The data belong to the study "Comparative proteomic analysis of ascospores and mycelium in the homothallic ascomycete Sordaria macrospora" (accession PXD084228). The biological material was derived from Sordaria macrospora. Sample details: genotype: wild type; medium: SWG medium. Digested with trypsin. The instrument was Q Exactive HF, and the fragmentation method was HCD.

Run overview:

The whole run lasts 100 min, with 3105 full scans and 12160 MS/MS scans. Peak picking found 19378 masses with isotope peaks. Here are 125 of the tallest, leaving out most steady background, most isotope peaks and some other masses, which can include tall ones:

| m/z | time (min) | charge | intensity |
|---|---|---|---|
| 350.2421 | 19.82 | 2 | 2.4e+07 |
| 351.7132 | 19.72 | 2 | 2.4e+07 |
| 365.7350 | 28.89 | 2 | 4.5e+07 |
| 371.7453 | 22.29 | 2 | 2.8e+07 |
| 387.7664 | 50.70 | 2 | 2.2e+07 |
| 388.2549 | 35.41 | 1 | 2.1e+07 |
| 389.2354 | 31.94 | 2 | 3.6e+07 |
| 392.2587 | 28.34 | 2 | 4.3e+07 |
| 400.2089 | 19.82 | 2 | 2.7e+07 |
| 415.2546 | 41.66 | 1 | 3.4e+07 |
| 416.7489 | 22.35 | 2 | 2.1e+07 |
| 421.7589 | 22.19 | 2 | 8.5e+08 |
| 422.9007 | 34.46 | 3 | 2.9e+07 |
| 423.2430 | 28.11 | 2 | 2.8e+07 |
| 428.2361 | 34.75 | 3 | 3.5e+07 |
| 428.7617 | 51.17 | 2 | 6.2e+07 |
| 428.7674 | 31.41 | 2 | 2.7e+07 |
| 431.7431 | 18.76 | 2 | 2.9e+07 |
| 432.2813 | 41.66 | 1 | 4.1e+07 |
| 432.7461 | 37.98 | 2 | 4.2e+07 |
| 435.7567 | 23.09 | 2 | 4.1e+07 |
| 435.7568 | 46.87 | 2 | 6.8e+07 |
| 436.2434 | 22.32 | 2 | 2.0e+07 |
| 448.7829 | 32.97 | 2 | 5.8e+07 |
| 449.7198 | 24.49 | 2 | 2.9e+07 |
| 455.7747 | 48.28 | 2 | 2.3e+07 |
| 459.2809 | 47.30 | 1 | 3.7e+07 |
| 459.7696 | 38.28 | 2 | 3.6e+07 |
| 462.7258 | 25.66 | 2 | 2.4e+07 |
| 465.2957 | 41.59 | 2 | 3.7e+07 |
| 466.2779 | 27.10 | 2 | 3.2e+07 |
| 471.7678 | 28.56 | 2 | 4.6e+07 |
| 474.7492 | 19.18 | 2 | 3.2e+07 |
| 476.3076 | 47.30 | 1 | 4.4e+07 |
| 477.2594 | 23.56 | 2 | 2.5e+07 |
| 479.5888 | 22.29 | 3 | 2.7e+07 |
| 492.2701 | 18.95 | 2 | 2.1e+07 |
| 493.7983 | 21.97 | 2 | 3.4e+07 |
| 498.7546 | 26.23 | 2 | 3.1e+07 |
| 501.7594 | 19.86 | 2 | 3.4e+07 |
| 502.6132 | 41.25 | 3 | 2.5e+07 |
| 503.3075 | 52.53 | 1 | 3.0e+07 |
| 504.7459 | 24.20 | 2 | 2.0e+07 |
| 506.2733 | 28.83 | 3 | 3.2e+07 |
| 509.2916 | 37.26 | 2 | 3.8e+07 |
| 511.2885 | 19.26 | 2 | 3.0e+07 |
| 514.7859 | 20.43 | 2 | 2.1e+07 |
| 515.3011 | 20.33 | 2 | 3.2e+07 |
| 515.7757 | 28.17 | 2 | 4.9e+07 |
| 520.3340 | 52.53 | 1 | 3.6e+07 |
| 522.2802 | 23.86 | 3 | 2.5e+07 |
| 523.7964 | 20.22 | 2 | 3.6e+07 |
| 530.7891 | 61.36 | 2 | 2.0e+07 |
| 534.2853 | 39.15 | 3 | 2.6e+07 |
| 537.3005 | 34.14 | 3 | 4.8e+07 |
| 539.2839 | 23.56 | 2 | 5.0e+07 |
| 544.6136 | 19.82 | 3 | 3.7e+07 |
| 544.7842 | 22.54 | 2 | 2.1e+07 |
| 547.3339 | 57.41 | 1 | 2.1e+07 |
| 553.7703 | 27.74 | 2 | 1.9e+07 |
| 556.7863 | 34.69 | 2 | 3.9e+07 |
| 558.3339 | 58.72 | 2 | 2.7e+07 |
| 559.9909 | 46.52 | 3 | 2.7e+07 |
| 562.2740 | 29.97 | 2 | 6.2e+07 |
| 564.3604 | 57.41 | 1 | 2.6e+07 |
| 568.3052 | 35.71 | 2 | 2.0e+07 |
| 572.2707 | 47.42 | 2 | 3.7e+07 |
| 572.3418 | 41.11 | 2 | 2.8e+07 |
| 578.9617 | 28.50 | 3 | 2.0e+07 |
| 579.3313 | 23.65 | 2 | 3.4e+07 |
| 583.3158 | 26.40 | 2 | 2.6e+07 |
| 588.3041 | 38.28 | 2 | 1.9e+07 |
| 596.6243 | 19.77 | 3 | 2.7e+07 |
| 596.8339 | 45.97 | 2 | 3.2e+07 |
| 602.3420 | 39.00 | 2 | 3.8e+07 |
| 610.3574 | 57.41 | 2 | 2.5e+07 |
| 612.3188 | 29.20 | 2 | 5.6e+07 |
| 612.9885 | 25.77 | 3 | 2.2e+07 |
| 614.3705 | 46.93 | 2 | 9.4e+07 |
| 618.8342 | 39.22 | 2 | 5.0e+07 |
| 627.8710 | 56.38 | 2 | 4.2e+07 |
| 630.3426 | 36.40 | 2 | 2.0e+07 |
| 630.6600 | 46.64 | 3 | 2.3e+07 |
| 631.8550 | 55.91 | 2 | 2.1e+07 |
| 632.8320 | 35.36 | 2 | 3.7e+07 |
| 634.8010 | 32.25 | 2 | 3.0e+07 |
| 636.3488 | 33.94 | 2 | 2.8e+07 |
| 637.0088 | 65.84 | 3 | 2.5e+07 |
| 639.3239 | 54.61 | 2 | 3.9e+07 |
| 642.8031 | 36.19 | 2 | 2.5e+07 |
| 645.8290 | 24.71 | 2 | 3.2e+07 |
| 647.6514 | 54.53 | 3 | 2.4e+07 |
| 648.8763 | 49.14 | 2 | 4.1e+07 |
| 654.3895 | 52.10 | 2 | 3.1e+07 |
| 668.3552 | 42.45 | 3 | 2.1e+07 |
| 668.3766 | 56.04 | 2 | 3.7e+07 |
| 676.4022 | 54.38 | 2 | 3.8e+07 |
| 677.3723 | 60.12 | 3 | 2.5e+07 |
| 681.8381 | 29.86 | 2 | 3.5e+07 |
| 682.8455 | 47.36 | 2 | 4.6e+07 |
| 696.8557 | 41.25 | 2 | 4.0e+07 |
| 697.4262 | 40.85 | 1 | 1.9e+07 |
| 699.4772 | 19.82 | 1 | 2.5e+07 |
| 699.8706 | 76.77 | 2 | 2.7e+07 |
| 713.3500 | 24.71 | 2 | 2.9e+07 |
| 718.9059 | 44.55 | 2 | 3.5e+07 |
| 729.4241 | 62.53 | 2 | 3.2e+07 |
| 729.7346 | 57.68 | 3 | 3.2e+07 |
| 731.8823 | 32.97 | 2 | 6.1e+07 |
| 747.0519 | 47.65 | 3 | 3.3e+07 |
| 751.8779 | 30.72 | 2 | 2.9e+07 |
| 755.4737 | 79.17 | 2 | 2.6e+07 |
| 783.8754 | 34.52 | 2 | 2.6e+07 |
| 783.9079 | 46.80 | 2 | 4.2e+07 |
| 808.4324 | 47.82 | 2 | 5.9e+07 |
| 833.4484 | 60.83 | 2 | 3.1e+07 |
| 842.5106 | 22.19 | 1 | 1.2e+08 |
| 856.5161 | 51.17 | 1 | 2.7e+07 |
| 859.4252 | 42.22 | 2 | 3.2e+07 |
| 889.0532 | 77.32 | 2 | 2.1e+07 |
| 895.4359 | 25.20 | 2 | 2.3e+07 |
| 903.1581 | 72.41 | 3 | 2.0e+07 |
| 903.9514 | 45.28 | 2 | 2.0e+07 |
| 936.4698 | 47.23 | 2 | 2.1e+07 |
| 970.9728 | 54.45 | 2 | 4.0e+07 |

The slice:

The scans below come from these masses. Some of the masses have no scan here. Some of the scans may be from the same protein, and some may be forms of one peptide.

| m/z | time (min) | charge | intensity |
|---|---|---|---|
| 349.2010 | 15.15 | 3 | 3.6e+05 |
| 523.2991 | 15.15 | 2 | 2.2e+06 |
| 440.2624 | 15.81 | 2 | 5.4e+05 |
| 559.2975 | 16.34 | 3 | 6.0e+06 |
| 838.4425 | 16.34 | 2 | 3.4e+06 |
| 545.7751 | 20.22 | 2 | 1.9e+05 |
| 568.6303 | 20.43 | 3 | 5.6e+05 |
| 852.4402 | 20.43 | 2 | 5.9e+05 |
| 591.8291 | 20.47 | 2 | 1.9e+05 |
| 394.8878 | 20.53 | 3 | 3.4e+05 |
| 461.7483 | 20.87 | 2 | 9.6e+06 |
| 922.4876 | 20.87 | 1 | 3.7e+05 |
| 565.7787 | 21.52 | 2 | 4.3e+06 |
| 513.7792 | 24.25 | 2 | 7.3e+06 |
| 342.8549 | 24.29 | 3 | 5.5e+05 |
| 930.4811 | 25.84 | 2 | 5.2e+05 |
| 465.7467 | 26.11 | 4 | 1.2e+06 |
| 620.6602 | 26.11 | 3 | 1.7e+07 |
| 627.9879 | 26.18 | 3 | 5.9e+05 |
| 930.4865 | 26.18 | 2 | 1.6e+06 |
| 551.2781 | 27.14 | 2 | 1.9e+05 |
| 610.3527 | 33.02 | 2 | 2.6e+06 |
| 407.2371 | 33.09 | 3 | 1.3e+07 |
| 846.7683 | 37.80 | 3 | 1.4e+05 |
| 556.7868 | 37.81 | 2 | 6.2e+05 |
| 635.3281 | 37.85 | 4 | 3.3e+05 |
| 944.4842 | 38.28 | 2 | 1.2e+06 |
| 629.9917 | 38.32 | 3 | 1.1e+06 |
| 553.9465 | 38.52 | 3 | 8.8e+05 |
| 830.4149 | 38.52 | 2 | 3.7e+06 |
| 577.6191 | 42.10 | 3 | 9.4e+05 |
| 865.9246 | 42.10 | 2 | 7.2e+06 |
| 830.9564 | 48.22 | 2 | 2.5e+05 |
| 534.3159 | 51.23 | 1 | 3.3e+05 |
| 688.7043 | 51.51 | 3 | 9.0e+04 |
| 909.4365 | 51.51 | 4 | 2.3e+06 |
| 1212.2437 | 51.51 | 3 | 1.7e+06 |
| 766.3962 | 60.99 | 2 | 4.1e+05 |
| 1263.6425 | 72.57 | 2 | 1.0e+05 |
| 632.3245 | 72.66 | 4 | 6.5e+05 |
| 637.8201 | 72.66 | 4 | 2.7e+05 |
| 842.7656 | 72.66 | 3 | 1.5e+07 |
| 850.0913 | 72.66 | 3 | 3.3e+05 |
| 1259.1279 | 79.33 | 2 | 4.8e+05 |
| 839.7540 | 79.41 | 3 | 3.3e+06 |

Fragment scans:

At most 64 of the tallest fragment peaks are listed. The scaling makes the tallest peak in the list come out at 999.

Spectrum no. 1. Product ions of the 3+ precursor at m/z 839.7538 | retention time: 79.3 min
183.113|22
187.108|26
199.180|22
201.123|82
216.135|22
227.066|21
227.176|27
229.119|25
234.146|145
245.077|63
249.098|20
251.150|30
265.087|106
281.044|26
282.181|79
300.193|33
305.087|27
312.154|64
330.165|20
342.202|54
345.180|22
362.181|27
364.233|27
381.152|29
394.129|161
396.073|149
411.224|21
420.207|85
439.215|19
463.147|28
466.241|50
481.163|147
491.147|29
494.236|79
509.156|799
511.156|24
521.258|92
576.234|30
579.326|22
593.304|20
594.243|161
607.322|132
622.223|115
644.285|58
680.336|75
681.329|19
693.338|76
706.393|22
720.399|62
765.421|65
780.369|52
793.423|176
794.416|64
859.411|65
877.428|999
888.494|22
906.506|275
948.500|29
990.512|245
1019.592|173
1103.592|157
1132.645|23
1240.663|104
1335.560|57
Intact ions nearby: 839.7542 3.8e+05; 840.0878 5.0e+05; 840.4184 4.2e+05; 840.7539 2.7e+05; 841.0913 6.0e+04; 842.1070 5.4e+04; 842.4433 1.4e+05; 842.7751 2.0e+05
Assignment: IC[Trioxidation]EDILSVLDQHLIPSATTGESK - highly likely
Ions assigned: 183.113 int LS-H2O; 187.108 int SV; 199.180 int IL-CO; 201.123 int LS; 216.135 y2-H2O+; 227.066 int ED-H2O; 227.176 int IL; 229.119 int DI; 234.146 y2+; 245.077 int ED; 251.150 int HL; 265.087 b2+; 281.044 int C[Trioxidation]E; 282.181 int LSV-H2O; 300.193 int LSV; 342.202 int DIL; 345.180 y3-H2O+; 364.233 int HLI; 381.152 int DQH; 394.129 b3+; 396.073 int C[Trioxidation]ED; 420.207 y4+; 439.215 y9++; 481.163 a4+; 491.147 b4-H2O+; 494.236 int LDQH; 509.156 b4+; 521.258 y5+; 693.338 y7+; 780.369 y8+; 859.411 y9-H2O+; 877.428 y9+; 948.500 y18++; 990.512 y10+; 1103.592 y11+; 1240.663 y12+

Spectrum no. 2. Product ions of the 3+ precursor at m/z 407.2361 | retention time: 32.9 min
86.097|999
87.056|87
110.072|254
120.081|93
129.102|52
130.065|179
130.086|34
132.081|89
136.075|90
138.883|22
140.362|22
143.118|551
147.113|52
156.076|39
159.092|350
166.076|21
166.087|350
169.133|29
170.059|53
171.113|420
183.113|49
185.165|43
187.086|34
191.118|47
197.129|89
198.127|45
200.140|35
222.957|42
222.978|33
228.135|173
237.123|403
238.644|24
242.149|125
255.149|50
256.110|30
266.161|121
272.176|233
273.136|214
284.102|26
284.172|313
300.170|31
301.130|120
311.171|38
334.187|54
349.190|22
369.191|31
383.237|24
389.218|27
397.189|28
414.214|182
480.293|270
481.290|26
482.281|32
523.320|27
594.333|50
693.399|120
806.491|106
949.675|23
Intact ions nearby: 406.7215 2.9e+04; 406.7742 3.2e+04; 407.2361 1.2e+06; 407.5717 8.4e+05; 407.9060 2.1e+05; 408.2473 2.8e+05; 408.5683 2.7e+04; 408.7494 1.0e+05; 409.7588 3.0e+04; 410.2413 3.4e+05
Assignment: INWIVNPVHK - almost certain
Ions assigned: 86.097 L/I immonium; 87.056 N immonium; 110.072 H immonium; 129.102 y1-H2O+; 130.086 y1-NH3+; 147.113 y1+; 159.092 W immonium; 169.133 int PV-CO; 197.129 int PV; 200.140 a2+; 228.135 b2+; 266.161 y2-H2O+; 272.176 int WI-CO; 273.136 int NW-CO; 284.172 y2+; 300.170 int WI; 301.130 int NW; 311.171 int VNP; 334.187 int PVH; 383.237 y3+; 397.189 b3-NH3+; 414.214 b3+; 480.293 y4+; 594.333 y5+; 693.399 y6+; 806.491 y7+

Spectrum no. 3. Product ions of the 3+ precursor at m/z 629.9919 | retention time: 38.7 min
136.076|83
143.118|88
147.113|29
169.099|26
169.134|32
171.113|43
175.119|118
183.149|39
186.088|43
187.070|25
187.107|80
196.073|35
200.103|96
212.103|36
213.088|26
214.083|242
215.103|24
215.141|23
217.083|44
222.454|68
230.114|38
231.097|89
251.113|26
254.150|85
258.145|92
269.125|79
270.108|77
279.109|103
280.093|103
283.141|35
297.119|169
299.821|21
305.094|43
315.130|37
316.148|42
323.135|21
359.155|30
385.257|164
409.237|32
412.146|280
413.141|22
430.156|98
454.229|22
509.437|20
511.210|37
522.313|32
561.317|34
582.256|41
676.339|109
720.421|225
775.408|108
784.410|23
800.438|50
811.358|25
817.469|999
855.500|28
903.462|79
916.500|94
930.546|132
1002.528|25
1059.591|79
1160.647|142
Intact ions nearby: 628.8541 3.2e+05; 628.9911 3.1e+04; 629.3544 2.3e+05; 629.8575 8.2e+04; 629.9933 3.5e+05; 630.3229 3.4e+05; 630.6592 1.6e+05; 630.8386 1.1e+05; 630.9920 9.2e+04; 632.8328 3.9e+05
Assignment: [Formyl]-NATDVAQTELPPTHPIR - highly likely
Ions assigned: 143.118 int VA-CO; 171.113 int VA; 175.119 y1+; 186.088 a2+; 187.107 int DV-CO; 196.073 b2-H2O+; 200.103 int AQ; 212.103 int QT-H2O; 213.088 int TE-H2O; 214.083 b2+; 215.103 int DV; 217.083 int TD; 230.114 int QT; 231.097 int TE; 297.119 b3-H2O+; 315.130 b3+; 316.148 int TDV; 359.155 int QTE; 385.257 y3+; 409.237 y7++; 412.146 b4-H2O+; 430.156 b4+; 511.210 b5-H2O+; 522.313 y4+; 582.256 b6-H2O+; 720.421 y6+; 800.438 y7-NH3+; 811.358 b8-H2O+; 817.469 y7+; 930.546 y8+; 1059.591 y9+; 1160.647 y10+

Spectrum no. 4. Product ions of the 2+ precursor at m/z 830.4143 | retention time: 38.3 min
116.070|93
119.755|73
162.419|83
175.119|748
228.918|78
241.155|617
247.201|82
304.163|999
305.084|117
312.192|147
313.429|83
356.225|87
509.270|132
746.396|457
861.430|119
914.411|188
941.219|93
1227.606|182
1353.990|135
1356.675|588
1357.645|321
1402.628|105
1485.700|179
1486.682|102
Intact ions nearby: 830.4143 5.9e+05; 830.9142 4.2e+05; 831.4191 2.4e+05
Assignment: [Formyl]-IVASEDRDLTVEER - highly likely
Ions assigned: 175.119 y1+; 241.155 b2+; 304.163 y2+; 312.192 b3+; 509.270 y8++; 746.396 y6+; 861.430 y7+; 914.411 b8+; 1227.606 b11+; 1356.675 b12+; 1402.628 y12-NH3+; 1485.700 b13+

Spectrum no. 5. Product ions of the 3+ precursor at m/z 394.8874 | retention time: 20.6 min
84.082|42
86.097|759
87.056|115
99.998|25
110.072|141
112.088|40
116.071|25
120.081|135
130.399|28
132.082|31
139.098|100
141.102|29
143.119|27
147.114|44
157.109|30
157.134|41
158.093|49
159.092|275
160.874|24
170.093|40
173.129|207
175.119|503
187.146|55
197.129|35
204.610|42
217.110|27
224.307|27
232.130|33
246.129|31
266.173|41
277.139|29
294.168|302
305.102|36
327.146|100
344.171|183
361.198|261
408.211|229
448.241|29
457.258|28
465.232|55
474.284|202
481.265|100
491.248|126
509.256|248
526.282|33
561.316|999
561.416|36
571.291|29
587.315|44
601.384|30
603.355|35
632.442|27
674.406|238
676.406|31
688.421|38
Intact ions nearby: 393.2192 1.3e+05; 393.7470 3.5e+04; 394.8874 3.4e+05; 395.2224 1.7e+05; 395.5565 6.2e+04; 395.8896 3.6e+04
Assignment: RHNTLSLWR - almost certain
Ions assigned: 86.097 L/I immonium; 87.056 N immonium; 110.072 H immonium; 112.088 R-NH3 immonium; 157.109 y1-H2O+; 158.093 y1-NH3+; 159.092 W immonium; 175.119 y1+; 204.610 b3++; 246.129 b4-H2O++; 266.173 a2+; 277.139 b2-NH3+; 294.168 b2+; 344.171 y2-NH3+; 361.198 y2+; 408.211 b3+; 457.258 y3-NH3+; 474.284 y3+; 481.265 a4+; 491.248 b4-H2O+; 509.256 b4+; 561.316 y4+; 674.406 y5+

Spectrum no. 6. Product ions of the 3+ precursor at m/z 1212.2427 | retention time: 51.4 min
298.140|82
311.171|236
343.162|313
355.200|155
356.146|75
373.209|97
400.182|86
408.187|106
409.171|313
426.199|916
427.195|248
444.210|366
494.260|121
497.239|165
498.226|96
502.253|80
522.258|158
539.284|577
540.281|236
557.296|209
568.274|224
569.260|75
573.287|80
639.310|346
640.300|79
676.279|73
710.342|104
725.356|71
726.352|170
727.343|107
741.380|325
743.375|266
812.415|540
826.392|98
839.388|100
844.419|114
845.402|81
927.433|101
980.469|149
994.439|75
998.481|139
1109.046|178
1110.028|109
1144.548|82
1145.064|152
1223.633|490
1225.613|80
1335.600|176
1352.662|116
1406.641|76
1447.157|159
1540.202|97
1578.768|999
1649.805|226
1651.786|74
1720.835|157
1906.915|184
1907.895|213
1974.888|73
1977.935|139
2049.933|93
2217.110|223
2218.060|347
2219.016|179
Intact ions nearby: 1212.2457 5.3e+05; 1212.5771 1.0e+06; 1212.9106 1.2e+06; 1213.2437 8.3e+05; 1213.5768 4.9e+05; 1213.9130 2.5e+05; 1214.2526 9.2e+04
Assignment: DNLTLWTSSEAEAPAAAGEAAPEEPKADAPAAEEPK - almost certain
Ions assigned: 298.140 int EAP; 311.171 int APAA; 343.162 b3+; 355.200 y3-H2O+; 356.146 int PEE; 373.209 y3+; 426.199 b4-H2O+; 444.210 b4+; 497.239 int PAAAGE; 502.253 y4+; 539.284 b5-H2O+; 557.296 b5+; 573.287 y5+; 725.356 b6-H2O+; 726.352 b6-NH3+; 741.380 y7+; 743.375 b6+; 812.415 y8+; 844.419 b7+; 927.433 y9+; 980.469 y10-H2O+; 998.481 y10+; 1109.046 y23++; 1144.548 y24++; 1223.633 y12+; 1352.662 y13+; 1578.768 y15+; 1649.805 y16+; 1720.835 y17+; 1906.915 y19+; 1977.935 y20+; 2217.110 y23+

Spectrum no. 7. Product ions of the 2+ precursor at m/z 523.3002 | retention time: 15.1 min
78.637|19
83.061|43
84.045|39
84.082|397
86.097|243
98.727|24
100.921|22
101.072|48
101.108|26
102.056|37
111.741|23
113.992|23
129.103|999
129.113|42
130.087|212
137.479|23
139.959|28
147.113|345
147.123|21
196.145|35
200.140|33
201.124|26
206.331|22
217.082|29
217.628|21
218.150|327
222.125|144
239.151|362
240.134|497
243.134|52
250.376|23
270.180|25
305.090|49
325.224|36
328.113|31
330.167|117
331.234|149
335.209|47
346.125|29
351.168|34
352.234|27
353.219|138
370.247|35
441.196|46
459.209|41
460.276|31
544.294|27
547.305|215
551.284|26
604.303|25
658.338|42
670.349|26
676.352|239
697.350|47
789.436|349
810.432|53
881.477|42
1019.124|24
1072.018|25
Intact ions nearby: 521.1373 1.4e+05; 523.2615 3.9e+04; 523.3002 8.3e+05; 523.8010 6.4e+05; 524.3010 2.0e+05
Assignment: QKIESELAK - almost certain
Ions assigned: 84.045 E-H2O immonium; 84.082 K-NH3 immonium; 86.097 L/I immonium; 101.072 a1+; 101.108 K immonium; 102.056 E immonium; 129.103 y1-H2O+; 130.087 y1-NH3+; 147.113 y1+; 200.140 y2-H2O+; 201.124 y2-NH3+; 217.082 int ES; 218.150 y2+; 239.151 b2-H2O+; 240.134 b2-NH3+; 243.134 int IE; 328.113 int ESE-H2O; 330.167 y6-NH3++; 331.234 y3+; 346.125 int ESE; 352.234 b3-H2O+; 353.219 b3-NH3+; 370.247 b3+; 459.209 int IESE; 460.276 y4+; 547.305 y5+; 658.338 y6-H2O+; 676.352 y6+; 697.350 b6-H2O+; 789.436 y7+; 810.432 b7-H2O+; 881.477 b8-H2O+

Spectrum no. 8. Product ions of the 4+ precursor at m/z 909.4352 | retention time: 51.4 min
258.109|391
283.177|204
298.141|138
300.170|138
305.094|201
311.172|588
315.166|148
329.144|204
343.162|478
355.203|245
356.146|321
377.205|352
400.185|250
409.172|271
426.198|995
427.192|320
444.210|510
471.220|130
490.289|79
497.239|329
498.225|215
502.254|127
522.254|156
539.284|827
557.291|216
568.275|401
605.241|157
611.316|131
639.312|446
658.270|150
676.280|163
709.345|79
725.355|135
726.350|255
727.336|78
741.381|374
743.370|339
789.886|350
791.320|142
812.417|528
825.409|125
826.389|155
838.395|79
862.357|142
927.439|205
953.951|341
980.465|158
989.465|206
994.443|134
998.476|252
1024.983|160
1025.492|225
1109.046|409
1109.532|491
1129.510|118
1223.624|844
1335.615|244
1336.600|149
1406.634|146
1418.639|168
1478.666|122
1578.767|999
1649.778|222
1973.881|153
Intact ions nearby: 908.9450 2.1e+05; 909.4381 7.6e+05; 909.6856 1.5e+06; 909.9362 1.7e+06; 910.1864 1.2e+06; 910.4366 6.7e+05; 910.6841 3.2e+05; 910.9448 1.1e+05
Same neutral mass as scan 6, at another charge and at about the same time. The peaks in common include that scan's y7+, y8+, y9+, y10+, y12+, y15+, y16+ and y23++.
Assignment: DNLTLWTSSEAEAPAAAGEAAPEEPKADAPAAEEPK - highly likely
Ions assigned: 258.109 int AGE; 298.141 int EAP; 300.170 int LW; 311.172 int APAA; 315.166 a3+; 329.144 int AAGE; 343.162 b3+; 355.203 y3-H2O+; 356.146 int PEE; 426.198 b4-H2O+; 444.210 b4+; 502.254 y4+; 539.284 b5-H2O+; 557.291 b5+; 725.355 b6-H2O+; 726.350 b6-NH3+; 741.381 y7+; 743.370 b6+; 789.886 y15++; 812.417 y8+; 825.409 y16++; 927.439 y9+; 953.951 y19++; 980.465 y10-H2O+; 989.465 y20++; 998.476 y10+; 1024.983 y21++; 1025.492 y21++ M+1; 1109.046 y23++; 1109.532 y11-NH3+; 1129.510 b10-H2O+; 1223.624 y12+; 1418.639 b13+; 1578.767 y15+; 1649.778 y16+

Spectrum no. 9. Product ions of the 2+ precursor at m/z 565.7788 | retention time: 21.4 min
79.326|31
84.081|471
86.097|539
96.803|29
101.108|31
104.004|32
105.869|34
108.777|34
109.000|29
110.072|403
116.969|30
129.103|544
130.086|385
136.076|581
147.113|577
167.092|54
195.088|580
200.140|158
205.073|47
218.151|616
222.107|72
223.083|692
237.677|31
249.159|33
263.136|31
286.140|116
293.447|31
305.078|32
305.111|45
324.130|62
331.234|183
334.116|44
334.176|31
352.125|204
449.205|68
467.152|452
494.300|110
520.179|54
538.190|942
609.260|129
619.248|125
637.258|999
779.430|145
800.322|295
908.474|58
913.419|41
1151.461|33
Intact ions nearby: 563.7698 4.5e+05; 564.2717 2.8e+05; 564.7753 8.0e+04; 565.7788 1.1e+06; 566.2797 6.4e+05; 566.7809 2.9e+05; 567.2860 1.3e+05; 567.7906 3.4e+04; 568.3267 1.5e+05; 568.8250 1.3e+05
Assignment: [Formyl]-GHEDAVYLAK - highly likely
Ions assigned: 84.081 K-NH3 immonium; 86.097 L/I immonium; 101.108 K immonium; 110.072 H immonium; 129.103 y1-H2O+; 130.086 y1-NH3+; 136.076 Y immonium; 147.113 y1+; 195.088 a2+; 200.140 y2-H2O+; 205.073 b2-H2O+; 218.151 y2+; 223.083 b2+; 286.140 int DAV; 324.130 a3+; 331.234 y3+; 334.116 b3-H2O+; 334.176 int AVY; 352.125 b3+; 449.205 int DAVY; 467.152 b4+; 494.300 y4+; 520.179 b5-H2O+; 538.190 b5+; 609.260 a6+; 619.248 b6-H2O+; 637.258 b6+; 779.430 y7+; 800.322 b7+; 908.474 y8+

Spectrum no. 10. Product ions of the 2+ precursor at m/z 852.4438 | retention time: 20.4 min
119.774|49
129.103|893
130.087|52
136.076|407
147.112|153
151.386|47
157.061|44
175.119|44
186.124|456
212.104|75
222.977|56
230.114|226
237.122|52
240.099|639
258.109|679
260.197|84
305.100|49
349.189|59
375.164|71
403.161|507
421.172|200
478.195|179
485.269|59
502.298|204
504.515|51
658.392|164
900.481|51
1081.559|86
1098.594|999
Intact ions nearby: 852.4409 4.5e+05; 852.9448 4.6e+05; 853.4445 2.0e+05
Assignment: [Formyl]-GATYGKPTNQGVNQLK - highly likely
Ions assigned: 129.103 y1-H2O+; 130.087 y1-NH3+; 136.076 Y immonium; 147.112 y1+; 157.061 b2+; 186.124 int GK; 230.114 a3+; 240.099 b3-H2O+; 258.109 b3+; 260.197 y2+; 349.189 int YGK; 403.161 b4-H2O+; 421.172 b4+; 478.195 b5+; 485.269 y4-NH3+; 502.298 y4+; 658.392 y6+; 900.481 y8+; 1081.559 y10-NH3+; 1098.594 y10+

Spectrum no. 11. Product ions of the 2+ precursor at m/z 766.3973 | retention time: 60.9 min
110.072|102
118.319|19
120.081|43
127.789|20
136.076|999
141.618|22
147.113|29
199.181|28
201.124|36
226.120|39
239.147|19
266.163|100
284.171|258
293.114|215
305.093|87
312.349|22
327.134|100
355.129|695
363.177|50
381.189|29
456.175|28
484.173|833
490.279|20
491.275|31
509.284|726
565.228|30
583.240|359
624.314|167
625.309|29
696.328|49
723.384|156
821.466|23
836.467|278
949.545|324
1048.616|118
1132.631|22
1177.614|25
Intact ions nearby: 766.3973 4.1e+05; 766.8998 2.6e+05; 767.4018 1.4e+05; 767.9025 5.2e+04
Assignment: [Formyl]-YYEVILVDPQHK - highly likely
Ions assigned: 110.072 H immonium; 136.076 Y immonium; 147.113 y1+; 226.120 int PQ; 266.163 y2-H2O+; 284.171 y2+; 293.114 int YE; 327.134 a2+; 355.129 b2+; 363.177 int PQH; 456.175 a3+; 484.173 b3+; 491.275 y4-H2O+; 509.284 y4+; 565.228 b4-H2O+; 583.240 b4+; 624.314 y5+; 696.328 b5+; 723.384 y6+; 836.467 y7+; 949.545 y8+; 1048.616 y9+

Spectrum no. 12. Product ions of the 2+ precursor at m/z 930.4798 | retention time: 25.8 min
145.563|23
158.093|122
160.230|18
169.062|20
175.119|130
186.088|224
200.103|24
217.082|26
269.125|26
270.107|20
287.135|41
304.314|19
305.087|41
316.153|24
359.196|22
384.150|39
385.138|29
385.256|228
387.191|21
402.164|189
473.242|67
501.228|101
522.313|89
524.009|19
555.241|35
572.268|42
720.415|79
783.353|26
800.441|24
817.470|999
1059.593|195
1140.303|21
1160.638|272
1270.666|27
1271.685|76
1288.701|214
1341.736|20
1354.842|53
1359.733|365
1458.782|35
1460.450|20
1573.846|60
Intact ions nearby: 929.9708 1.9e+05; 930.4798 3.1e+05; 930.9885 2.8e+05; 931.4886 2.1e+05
Compared with scan 3, the neutral mass is about 28.01 Da lighter. The peaks in common include that scan's y1+, y3+, y4+, y6+, y7+, y9+ and y10+.
Assignment: NATDVAQTELPPTHPIR - highly likely
Ions assigned: 158.093 a2+; 169.062 b2-NH3+; 175.119 y1+; 186.088 b2+; 200.103 int AQ; 217.082 int TD; 269.125 b3-H2O+; 270.107 b3-NH3+; 287.135 b3+; 316.153 int TDV; 384.150 b4-H2O+; 385.138 b4-NH3+; 385.256 y3+; 402.164 b4+; 501.228 b5+; 522.313 y4+; 555.241 b6-NH3+; 572.268 b6+; 720.415 y6+; 783.353 b8-H2O+; 800.441 y7-NH3+; 817.470 y7+; 1059.593 y9+; 1160.638 y10+; 1271.685 y11-NH3+; 1288.701 y11+; 1341.736 y12-H2O+; 1359.733 y12+; 1458.782 y13+; 1573.846 y14+

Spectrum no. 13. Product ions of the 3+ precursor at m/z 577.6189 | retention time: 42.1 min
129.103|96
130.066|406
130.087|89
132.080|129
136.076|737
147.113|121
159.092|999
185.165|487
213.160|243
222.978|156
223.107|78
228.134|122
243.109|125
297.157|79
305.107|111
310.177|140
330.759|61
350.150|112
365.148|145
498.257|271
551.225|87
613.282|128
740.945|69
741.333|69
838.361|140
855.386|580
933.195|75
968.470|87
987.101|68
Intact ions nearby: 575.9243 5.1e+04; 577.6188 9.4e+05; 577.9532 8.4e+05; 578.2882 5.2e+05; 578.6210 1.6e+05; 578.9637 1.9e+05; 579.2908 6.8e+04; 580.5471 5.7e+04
Assignment: VLNSYWINQDSTYK - almost certain
Ions assigned: 129.103 y1-H2O+; 130.087 y1-NH3+; 136.076 Y immonium; 147.113 y1+; 159.092 W immonium; 185.165 a2+; 213.160 b2+; 228.134 int LN; 243.109 int NQ; 310.177 y2+; 350.150 int YW; 365.148 int NSY; 498.257 y4+; 551.225 int NSYW; 613.282 y5+; 838.361 y7-NH3+; 855.386 y7+; 968.470 y8+

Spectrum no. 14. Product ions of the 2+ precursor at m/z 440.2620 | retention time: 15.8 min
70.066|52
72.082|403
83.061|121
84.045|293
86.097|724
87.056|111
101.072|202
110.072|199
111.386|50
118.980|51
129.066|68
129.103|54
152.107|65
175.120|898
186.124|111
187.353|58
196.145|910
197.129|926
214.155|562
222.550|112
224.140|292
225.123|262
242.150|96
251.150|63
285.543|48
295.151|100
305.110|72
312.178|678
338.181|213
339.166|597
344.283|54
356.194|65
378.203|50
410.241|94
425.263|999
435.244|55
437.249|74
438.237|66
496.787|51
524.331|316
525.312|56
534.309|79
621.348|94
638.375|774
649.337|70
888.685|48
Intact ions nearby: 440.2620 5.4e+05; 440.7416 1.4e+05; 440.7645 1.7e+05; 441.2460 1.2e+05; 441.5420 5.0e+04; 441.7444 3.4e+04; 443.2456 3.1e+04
Assignment: QLNVIHR - almost certain
Ions assigned: 72.082 V immonium; 84.045 Q-NH3 immonium; 86.097 L/I immonium; 87.056 N immonium; 101.072 a1+; 110.072 H immonium; 175.120 y1+; 214.155 a2+; 224.140 b2-H2O+; 225.123 b2-NH3+; 242.150 b2+; 251.150 int IH; 295.151 y2-NH3+; 312.178 y2+; 338.181 b3-H2O+; 339.166 b3-NH3+; 356.194 b3+; 425.263 y3+; 437.249 b4-H2O+; 438.237 b4-NH3+; 524.331 y4+; 621.348 y5-NH3+; 638.375 y5+

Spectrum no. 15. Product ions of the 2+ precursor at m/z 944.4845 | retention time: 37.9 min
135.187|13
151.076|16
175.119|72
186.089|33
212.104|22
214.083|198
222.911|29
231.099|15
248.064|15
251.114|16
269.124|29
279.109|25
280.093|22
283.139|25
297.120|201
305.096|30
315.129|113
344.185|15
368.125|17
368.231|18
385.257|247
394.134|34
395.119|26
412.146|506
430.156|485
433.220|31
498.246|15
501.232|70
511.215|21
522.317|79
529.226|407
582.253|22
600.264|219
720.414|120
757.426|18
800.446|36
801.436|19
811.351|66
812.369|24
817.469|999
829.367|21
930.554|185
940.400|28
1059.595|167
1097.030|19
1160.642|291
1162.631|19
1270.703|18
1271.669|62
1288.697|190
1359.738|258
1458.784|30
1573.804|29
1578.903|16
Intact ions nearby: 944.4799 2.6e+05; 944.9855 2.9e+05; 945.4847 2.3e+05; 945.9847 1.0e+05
The same neutral mass as scan 3, in a different charge state. Recurring here: that scan's y1+, y3+, y4+, y6+, y7+, y8+, y9+ and y10+.
Assignment: [Formyl]-NATDVAQTELPPTHPIR - highly likely
Ions assigned: 175.119 y1+; 186.089 a2+; 214.083 b2+; 231.099 int TE; 297.120 b3-H2O+; 315.129 b3+; 368.231 y3-NH3+; 385.257 y3+; 412.146 b4-H2O+; 430.156 b4+; 433.220 int PPTH; 501.232 a5+; 511.215 b5-H2O+; 522.317 y4+; 529.226 b5+; 582.253 b6-H2O+; 600.264 b6+; 720.414 y6+; 800.446 y7-NH3+; 811.351 b8-H2O+; 817.469 y7+; 829.367 b8+; 930.554 y8+; 940.400 b9-H2O+; 1059.595 y9+; 1160.642 y10+; 1270.703 y11-H2O+; 1271.669 y11-NH3+; 1288.697 y11+; 1359.738 y12+

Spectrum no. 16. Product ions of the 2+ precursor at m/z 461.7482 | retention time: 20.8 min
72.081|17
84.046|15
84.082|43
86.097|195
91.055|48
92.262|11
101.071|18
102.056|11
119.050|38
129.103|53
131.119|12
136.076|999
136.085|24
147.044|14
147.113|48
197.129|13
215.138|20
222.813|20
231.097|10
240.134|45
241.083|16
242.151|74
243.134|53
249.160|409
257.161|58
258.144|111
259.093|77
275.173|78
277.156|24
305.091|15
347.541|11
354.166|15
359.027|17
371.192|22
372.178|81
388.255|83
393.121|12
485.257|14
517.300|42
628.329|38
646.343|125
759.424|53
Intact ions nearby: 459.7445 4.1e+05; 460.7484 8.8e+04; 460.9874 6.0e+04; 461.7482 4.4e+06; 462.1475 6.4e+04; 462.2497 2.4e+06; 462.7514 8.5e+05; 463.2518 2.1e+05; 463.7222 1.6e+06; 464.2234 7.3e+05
Assignment: YLEELQK - almost certain
Ions assigned: 84.046 E-H2O immonium; 84.082 K-NH3 immonium; 86.097 L/I immonium; 101.071 Q immonium; 102.056 E immonium; 129.103 y1-H2O+; 136.076 Y immonium; 147.113 y1+; 215.138 int LE-CO; 231.097 int EE-CO; 241.083 int EE-H2O; 242.151 int LQ; 243.134 int LE; 249.160 a2+; 257.161 y2-H2O+; 258.144 y2-NH3+; 259.093 int EE; 275.173 y2+; 277.156 b2+; 354.166 int LEE-H2O; 371.192 int ELQ; 372.178 int LEE; 388.255 y3+; 517.300 y4+; 628.329 y5-H2O+; 646.343 y5+; 759.424 y6+

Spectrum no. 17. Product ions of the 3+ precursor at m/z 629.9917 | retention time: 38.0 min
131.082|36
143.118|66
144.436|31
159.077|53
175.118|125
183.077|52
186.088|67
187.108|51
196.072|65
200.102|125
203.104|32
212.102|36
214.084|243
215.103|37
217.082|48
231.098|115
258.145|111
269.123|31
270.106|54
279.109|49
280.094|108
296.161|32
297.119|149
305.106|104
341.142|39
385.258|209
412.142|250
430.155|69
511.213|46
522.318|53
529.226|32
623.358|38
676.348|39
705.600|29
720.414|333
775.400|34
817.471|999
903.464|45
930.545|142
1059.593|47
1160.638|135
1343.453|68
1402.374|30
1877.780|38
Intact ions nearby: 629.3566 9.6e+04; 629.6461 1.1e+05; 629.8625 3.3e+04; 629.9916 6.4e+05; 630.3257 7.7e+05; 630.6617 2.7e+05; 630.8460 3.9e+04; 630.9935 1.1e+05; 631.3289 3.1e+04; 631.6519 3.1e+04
The same precursor as scan 3. Shared peaks include scan 3's y1+, y3+, y4+, y6+, y7+, y8+, y9+ and y10+.
Assignment: [Formyl]-NATDVAQTELPPTHPIR - more likely than not
Ions assigned: 175.118 y1+; 186.088 a2+; 187.108 int DV-CO; 196.072 b2-H2O+; 200.102 int AQ; 203.104 int TE-CO; 214.084 b2+; 215.103 int DV; 217.082 int TD; 231.098 int TE; 296.161 int PPT; 297.119 b3-H2O+; 385.258 y3+; 412.142 b4-H2O+; 430.155 b4+; 511.213 b5-H2O+; 522.318 y4+; 529.226 b5+; 623.358 y5+; 720.414 y6+; 817.471 y7+; 930.545 y8+; 1059.593 y9+; 1160.638 y10+

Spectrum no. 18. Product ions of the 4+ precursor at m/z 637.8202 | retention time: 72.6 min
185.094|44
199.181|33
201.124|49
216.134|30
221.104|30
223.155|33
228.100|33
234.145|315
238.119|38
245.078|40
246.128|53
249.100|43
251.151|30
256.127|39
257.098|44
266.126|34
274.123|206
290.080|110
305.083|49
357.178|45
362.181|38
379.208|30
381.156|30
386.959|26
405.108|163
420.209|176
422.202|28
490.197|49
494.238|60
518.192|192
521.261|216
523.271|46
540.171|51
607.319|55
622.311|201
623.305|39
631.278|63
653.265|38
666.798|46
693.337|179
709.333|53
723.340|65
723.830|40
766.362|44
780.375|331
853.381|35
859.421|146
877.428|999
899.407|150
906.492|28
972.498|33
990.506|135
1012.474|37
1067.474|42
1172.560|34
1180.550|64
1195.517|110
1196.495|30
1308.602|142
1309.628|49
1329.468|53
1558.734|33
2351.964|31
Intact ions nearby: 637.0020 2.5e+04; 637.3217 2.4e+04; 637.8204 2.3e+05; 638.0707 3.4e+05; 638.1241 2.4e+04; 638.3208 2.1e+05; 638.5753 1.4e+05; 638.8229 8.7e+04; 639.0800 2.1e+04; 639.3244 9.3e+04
Compared with scan 1, this peptide measures about 31.01 Da heavier. The peaks in common include scan 1's y2+, y4+, y5+, y7+, y8+, y9+ and y10+. Moved by the same mass: that scan's b4+ to 540.171.
Assignment: IC[Carbamidomethyl]EDILSVLDQHLIPSATTGESK, carrying a sodium ion in place of a proton (+21.982 Da) at an undetermined site - highly likely
Ions assigned: 185.094 int PS; 201.124 int LS; 216.134 y2-H2O+; 223.155 int HL-CO; 234.145 y2+; 238.119 int PSA-H2O; 246.128 a2+; 251.151 int HL; 256.127 int PSA; 266.126 int QH; 274.123 b2+; 357.178 int LDQ; 379.208 int QHL; 420.209 y4+; 494.238 int LDQH; 521.261 y5+; 540.171 b4+; 622.311 y6+; 653.265 b5+; 693.337 y7+; 723.340 b12++; 780.375 y8+; 853.381 b7+; 859.421 y9-H2O+; 877.428 y9+; 972.498 y10-H2O+; 990.506 y10+; 1180.550 b10+; 1308.602 b11+; 1558.734 b13+

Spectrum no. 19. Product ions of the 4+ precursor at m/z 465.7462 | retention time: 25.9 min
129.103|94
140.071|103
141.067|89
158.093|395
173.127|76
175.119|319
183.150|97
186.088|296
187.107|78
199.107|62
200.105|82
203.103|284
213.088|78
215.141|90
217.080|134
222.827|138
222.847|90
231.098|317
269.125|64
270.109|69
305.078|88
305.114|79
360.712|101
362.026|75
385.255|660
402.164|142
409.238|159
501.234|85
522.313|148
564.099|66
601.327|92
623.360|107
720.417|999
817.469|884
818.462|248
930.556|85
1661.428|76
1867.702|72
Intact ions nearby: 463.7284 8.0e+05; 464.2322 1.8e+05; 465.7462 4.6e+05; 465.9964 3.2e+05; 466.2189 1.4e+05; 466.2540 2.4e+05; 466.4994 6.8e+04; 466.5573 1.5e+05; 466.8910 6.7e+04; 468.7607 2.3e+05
The same neutral mass as scan 12, in a different charge state and at about the same time. Shared peaks include that scan's b2+, b4+, b5+, y1+, y3+, y4+, y6+ and y7+.
Assignment: NATDVAQTELPPTHPIR - almost certain
Ions assigned: 158.093 a2+; 175.119 y1+; 186.088 b2+; 199.107 int PT; 200.105 int AQ; 203.103 int TE-CO; 213.088 int TE-H2O; 217.080 int TD; 231.098 int TE; 269.125 b3-H2O+; 270.109 b3-NH3+; 360.712 y6++; 385.255 y3+; 402.164 b4+; 409.238 y7++; 501.234 b5+; 522.313 y4+; 623.360 y5+; 720.417 y6+; 817.469 y7+; 930.556 y8+

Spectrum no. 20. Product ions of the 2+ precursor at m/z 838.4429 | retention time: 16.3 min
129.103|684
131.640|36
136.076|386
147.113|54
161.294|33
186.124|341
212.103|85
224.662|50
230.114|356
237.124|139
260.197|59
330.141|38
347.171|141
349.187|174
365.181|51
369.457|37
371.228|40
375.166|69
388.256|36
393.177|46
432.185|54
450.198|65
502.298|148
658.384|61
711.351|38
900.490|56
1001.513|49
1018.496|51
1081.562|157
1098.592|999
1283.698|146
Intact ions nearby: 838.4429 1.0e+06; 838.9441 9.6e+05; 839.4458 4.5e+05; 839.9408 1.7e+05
Against scan 10, the neutral mass is about 28.00 Da lighter. Recurring here: that scan's y1+, y2+, y4+, y6+, y8+ and y10+. Moved by the same mass: that scan's b3+ to 230.114, b4+ to 393.177, b5+ to 450.198.
Assignment: GATYGKPTNQGVNQLK - almost certain
Ions assigned: 129.103 y1-H2O+; 136.076 Y immonium; 147.113 y1+; 186.124 int GK; 212.103 b3-H2O+; 230.114 b3+; 260.197 y2+; 349.187 int YGK; 365.181 a4+; 371.228 y3-NH3+; 375.166 b4-H2O+; 388.256 y3+; 393.177 b4+; 432.185 b5-H2O+; 450.198 b5+; 502.298 y4+; 658.384 y6+; 900.490 y8+; 1018.496 b10+; 1081.562 y10-NH3+; 1098.592 y10+; 1283.698 y12+

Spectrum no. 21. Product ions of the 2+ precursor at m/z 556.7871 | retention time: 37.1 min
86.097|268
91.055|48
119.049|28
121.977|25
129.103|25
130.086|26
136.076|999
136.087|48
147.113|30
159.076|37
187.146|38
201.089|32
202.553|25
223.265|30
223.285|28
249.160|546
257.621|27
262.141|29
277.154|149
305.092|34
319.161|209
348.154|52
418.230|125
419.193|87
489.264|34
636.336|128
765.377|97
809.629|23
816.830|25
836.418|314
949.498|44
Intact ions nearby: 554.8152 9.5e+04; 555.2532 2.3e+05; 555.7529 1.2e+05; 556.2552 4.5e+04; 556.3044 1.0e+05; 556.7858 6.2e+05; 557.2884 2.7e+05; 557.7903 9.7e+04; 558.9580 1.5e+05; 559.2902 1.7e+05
Assignment: YLAEFAVGDK - almost certain
Ions assigned: 86.097 L/I immonium; 129.103 y1-H2O+; 130.086 y1-NH3+; 136.076 Y immonium; 147.113 y1+; 201.089 int AE; 249.160 a2+; 262.141 y2+; 277.154 b2+; 319.161 y3+; 348.154 int AEF; 418.230 y4+; 419.193 int AEFA; 489.264 y5+; 636.336 y6+; 765.377 y7+; 836.418 y8+; 949.498 y9+

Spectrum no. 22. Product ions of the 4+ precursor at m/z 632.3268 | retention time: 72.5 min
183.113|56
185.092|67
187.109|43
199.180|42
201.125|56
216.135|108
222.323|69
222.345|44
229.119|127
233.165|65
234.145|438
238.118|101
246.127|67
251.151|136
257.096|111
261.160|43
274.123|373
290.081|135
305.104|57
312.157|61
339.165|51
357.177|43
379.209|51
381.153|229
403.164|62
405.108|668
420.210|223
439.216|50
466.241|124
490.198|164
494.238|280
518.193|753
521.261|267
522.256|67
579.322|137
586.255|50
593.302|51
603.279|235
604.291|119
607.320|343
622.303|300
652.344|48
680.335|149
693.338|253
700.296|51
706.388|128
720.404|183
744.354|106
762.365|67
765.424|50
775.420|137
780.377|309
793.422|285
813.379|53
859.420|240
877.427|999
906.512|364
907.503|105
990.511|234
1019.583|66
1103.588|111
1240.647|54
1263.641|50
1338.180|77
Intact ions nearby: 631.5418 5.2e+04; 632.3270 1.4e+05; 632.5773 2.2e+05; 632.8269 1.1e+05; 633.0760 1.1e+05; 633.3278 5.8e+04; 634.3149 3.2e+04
Compared with scan 1, this peptide measures about 9.04 Da heavier. The peaks in common include scan 1's y5+, y7+, y8+, y9+, y9++, y10+, y11+ and y12+. Shifted by that mass: scan 1's b2+ to 274.123, b3+ to 403.164, b4+ to 518.193.
Assignment: IC[Carbamidomethyl]EDILSVLDQHLIPSATTGESK - almost certain
Ions assigned: 183.113 int LS-H2O; 185.092 int PS; 187.109 int SV; 201.125 int LS; 216.135 y2-H2O+; 229.119 int DI; 234.145 y2+; 246.127 a2+; 251.151 int HL; 274.123 b2+; 290.081 int C[Carbamidomethyl]E; 357.177 int LDQ; 379.209 int QHL; 381.153 int DQH; 403.164 b3+; 405.108 int C[Carbamidomethyl]ED; 420.210 y4+; 439.216 y9++; 490.198 a4+; 494.238 int LDQH; 518.193 b4+; 521.261 y5+; 604.291 y6-H2O+; 622.303 y6+; 693.338 y7+; 744.354 b6+; 762.365 y8-H2O+; 780.377 y8+; 813.379 b7-H2O+; 859.420 y9-H2O+; 877.427 y9+; 990.511 y10+; 1103.588 y11+; 1240.647 y12+; 1263.641 precursor++

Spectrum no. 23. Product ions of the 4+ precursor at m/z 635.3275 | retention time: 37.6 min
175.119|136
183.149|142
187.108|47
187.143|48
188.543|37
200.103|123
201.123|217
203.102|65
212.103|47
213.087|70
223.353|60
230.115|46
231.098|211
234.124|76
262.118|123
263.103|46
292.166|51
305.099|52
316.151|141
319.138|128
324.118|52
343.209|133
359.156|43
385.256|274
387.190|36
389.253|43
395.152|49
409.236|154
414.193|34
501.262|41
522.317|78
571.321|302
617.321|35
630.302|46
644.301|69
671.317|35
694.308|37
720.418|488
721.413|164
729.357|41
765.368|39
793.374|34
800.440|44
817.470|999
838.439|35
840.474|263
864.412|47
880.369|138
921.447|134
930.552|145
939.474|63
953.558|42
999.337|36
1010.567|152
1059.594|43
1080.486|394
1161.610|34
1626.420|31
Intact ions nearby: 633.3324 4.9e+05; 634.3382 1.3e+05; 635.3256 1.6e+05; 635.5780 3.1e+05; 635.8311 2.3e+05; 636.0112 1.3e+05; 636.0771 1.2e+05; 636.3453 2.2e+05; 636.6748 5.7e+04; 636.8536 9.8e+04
Relative to scan 19, this peptide measures about 678.33 Da heavier. The peaks in common include scan 19's y1+, y3+, y4+, y6+, y7+, y7++ and y8+. Shifted by that mass: that scan's b2+ to 864.412 (b8+ here), b4+ to 1080.486 (b10+ here).
Assignment: SLDAYKN[Deamidated]ATDVAQTELPPTHPIR - highly likely
Ions assigned: 175.119 y1+; 200.103 int AQ; 201.123 b2+; 203.102 int TE-CO; 212.103 int QT-H2O; 213.087 int TE-H2O; 230.115 int QT; 231.098 int TE; 292.166 int YK; 316.151 b3+; 359.156 int QTE; 385.256 y3+; 387.190 b4+; 409.236 y7++; 522.317 y4+; 720.418 y6+; 793.374 b7+; 800.440 y7-NH3+; 817.470 y7+; 864.412 b8+; 930.552 y8+; 1059.594 y9+; 1080.486 b10+

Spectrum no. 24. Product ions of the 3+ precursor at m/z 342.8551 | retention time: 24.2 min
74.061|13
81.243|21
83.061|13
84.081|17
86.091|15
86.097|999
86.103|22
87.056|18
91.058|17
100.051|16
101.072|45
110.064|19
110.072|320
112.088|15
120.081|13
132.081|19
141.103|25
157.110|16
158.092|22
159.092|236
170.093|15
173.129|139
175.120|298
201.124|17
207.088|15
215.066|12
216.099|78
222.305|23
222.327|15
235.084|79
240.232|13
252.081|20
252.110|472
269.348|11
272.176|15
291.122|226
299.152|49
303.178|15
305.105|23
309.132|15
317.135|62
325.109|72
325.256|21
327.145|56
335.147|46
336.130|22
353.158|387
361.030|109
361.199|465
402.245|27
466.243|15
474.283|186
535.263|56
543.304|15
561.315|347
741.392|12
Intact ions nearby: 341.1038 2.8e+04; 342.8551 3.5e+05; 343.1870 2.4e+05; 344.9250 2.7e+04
Compared with scan 5, this peptide measures about 156.10 Da lighter. The peaks in common include that scan's y1+, y2+, y3+ and y4+. Moved by the same mass: scan 5's b3+ to 252.110 (b2+ here), b4+ to 353.158 (b3+ here).
Assignment: HNTLSLWR - almost certain
Ions assigned: 74.061 T immonium; 86.097 L/I immonium; 87.056 N immonium; 110.072 H immonium; 112.088 R-NH3 immonium; 157.110 y1-H2O+; 158.092 y1-NH3+; 159.092 W immonium; 173.129 int LS-CO; 175.120 y1+; 201.124 int LS; 216.099 int NT; 235.084 b2-NH3+; 252.110 b2+; 335.147 b3-H2O+; 336.130 b3-NH3+; 353.158 b3+; 361.199 y2+; 466.243 b4+; 474.283 y3+; 535.263 b5-H2O+; 543.304 y4-H2O+; 561.315 y4+

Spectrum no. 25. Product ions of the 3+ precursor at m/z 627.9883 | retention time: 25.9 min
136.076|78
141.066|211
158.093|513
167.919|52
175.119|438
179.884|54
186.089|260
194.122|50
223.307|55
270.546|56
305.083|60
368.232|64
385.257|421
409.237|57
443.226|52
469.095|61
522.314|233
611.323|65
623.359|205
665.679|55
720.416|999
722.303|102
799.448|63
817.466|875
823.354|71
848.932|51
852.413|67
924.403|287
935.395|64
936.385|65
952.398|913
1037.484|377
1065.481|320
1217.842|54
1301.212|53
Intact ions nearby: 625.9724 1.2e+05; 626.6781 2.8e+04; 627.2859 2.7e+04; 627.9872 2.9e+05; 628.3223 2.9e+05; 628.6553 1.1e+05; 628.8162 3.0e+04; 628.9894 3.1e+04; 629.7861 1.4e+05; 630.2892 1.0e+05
Relative to scan 19, the neutral mass is about 21.99 Da heavier. Shared peaks include that scan's b2+, y1+, y3+, y4+, y5+, y6+, y7+ and y7++.
Assignment: NATDVAQTELPPTHPIR plus a sodium ion in place of a proton (+21.982 Da), site not determined - highly likely
Ions assigned: 158.093 a2+; 175.119 y1+; 186.089 b2+; 368.232 y3-NH3+; 385.257 y3+; 409.237 y7++; 522.314 y4+; 623.359 y5+; 720.416 y6+; 722.303 b7+; 799.448 y7-H2O+; 817.466 y7+; 823.354 b8+; 848.932 y15++; 924.403 a9+; 952.398 b9+; 1037.484 a10+; 1065.481 b10+

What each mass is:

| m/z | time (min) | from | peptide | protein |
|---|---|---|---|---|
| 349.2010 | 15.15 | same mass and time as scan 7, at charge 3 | QKIESELAK | 14-3-3 domain-containing protein (A0A8S8ZRF9) |
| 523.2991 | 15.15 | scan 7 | QKIESELAK | 14-3-3 domain-containing protein (A0A8S8ZRF9) |
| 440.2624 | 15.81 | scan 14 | QLNVIHR | Ribosomal protein L15 (A0A8S8ZS62) |
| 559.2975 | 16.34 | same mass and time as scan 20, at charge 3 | GATYGKPTNQGVNQLK | Ribosomal protein L15 (A0A8S8ZS62) |
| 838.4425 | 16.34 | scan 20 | GATYGKPTNQGVNQLK | Ribosomal protein L15 (A0A8S8ZS62) |
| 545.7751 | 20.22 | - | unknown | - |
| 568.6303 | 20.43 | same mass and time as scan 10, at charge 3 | [Formyl]-GATYGKPTNQGVNQLK | Ribosomal protein L15 (A0A8S8ZS62) |
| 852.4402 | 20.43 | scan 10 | [Formyl]-GATYGKPTNQGVNQLK | Ribosomal protein L15 (A0A8S8ZS62) |
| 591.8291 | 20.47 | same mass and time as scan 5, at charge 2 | RHNTLSLWR | Ribosomal protein L15 (A0A8S8ZS62) |
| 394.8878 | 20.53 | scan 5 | RHNTLSLWR | Ribosomal protein L15 (A0A8S8ZS62) |
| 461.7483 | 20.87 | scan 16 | YLEELQK | Ribosomal protein L15 (A0A8S8ZS62) |
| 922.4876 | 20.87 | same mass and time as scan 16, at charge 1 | YLEELQK | Ribosomal protein L15 (A0A8S8ZS62) |
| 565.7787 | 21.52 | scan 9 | [Formyl]-GHEDAVYLAK | 14-3-3 domain-containing protein (A0A8S8ZRF9) |
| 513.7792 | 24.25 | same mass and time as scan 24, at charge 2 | HNTLSLWR | Ribosomal protein L15 (A0A8S8ZS62) |
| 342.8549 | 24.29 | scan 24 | HNTLSLWR | Ribosomal protein L15 (A0A8S8ZS62) |
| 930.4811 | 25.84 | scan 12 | NATDVAQTELPPTHPIR | 14-3-3 domain-containing protein (A0A8S8ZRF9) |
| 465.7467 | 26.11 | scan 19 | NATDVAQTELPPTHPIR | 14-3-3 domain-containing protein (A0A8S8ZRF9) |
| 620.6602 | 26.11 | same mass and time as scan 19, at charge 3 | NATDVAQTELPPTHPIR | 14-3-3 domain-containing protein (A0A8S8ZRF9) |
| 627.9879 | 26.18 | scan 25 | NATDVAQTELPPTHPIR with a sodium ion in place of a proton (+21.982 Da); the site is not settled | 14-3-3 domain-containing protein (A0A8S8ZRF9) |
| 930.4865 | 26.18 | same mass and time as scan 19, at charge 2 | NATDVAQTELPPTHPIR | 14-3-3 domain-containing protein (A0A8S8ZRF9) |
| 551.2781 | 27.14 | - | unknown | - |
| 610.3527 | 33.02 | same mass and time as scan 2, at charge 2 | INWIVNPVHK | Ribosomal protein L15 (A0A8S8ZS62) |
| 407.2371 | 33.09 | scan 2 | INWIVNPVHK | Ribosomal protein L15 (A0A8S8ZS62) |
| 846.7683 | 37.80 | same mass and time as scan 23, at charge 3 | SLDAYKN[Deamidated]ATDVAQTELPPTHPIR | 14-3-3 domain-containing protein (A0A8S8ZRF9) |
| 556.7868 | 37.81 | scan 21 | YLAEFAVGDK | 14-3-3 domain-containing protein (A0A8S8ZRF9) |
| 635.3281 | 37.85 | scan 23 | SLDAYKN[Deamidated]ATDVAQTELPPTHPIR | 14-3-3 domain-containing protein (A0A8S8ZRF9) |
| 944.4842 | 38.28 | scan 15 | [Formyl]-NATDVAQTELPPTHPIR | 14-3-3 domain-containing protein (A0A8S8ZRF9) |
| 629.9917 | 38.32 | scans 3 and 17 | [Formyl]-NATDVAQTELPPTHPIR | 14-3-3 domain-containing protein (A0A8S8ZRF9) |
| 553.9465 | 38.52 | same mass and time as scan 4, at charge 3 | [Formyl]-IVASEDRDLTVEER | 14-3-3 domain-containing protein (A0A8S8ZRF9) |
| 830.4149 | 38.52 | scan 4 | [Formyl]-IVASEDRDLTVEER | 14-3-3 domain-containing protein (A0A8S8ZRF9) |
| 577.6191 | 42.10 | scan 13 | VLNSYWINQDSTYK | Ribosomal protein L15 (A0A8S8ZS62) |
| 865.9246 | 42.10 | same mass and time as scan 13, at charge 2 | VLNSYWINQDSTYK | Ribosomal protein L15 (A0A8S8ZS62) |
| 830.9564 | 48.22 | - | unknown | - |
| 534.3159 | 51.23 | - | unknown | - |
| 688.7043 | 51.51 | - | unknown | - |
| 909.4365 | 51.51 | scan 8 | DNLTLWTSSEAEAPAAAGEAAPEEPKADAPAAEEPK | 14-3-3 domain-containing protein (A0A8S8ZRF9) |
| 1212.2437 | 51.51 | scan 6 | DNLTLWTSSEAEAPAAAGEAAPEEPKADAPAAEEPK | 14-3-3 domain-containing protein (A0A8S8ZRF9) |
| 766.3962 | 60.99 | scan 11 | [Formyl]-YYEVILVDPQHK | Ribosomal protein L15 (A0A8S8ZS62) |
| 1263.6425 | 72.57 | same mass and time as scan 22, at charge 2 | IC[Carbamidomethyl]EDILSVLDQHLIPSATTGESK | 14-3-3 domain-containing protein (A0A8S8ZRF9) |
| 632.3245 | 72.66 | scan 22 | IC[Carbamidomethyl]EDILSVLDQHLIPSATTGESK | 14-3-3 domain-containing protein (A0A8S8ZRF9) |
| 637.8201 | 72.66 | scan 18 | IC[Carbamidomethyl]EDILSVLDQHLIPSATTGESK with a sodium ion in place of a proton (+21.982 Da); the site is not settled | 14-3-3 domain-containing protein (A0A8S8ZRF9) |
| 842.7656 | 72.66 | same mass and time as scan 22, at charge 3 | IC[Carbamidomethyl]EDILSVLDQHLIPSATTGESK | 14-3-3 domain-containing protein (A0A8S8ZRF9) |
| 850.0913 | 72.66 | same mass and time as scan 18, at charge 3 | IC[Carbamidomethyl]EDILSVLDQHLIPSATTGESK with a sodium ion in place of a proton (+21.982 Da); the site is not settled | 14-3-3 domain-containing protein (A0A8S8ZRF9) |
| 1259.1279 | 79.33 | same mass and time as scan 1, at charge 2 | IC[Trioxidation]EDILSVLDQHLIPSATTGESK | 14-3-3 domain-containing protein (A0A8S8ZRF9) |
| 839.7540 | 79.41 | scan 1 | IC[Trioxidation]EDILSVLDQHLIPSATTGESK | 14-3-3 domain-containing protein (A0A8S8ZRF9) |

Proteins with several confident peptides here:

- Scans 1, 3, 4, 6, 7, 8, 9, 12, 15, 18, 19, 21, 22, 23 and 25: 8 peptides of 14-3-3 domain-containing protein (SMACR_00625, A0A8S8ZRF9). These scans cover residues 2-11, 28-41, 86-117, 130-139, 147-169 and 225-260 of its 262 residues. Scan 17 may belong here too.
- Scans 2, 5, 10, 11, 13, 14, 16, 20 and 24: 8 peptides of Ribosomal protein L15 (SMACR_02458, A0A8S8ZS62). These scans cover residues 6-12, 32-38, 78-93, 115-140, 148-157 and 193-201 of its 203 residues.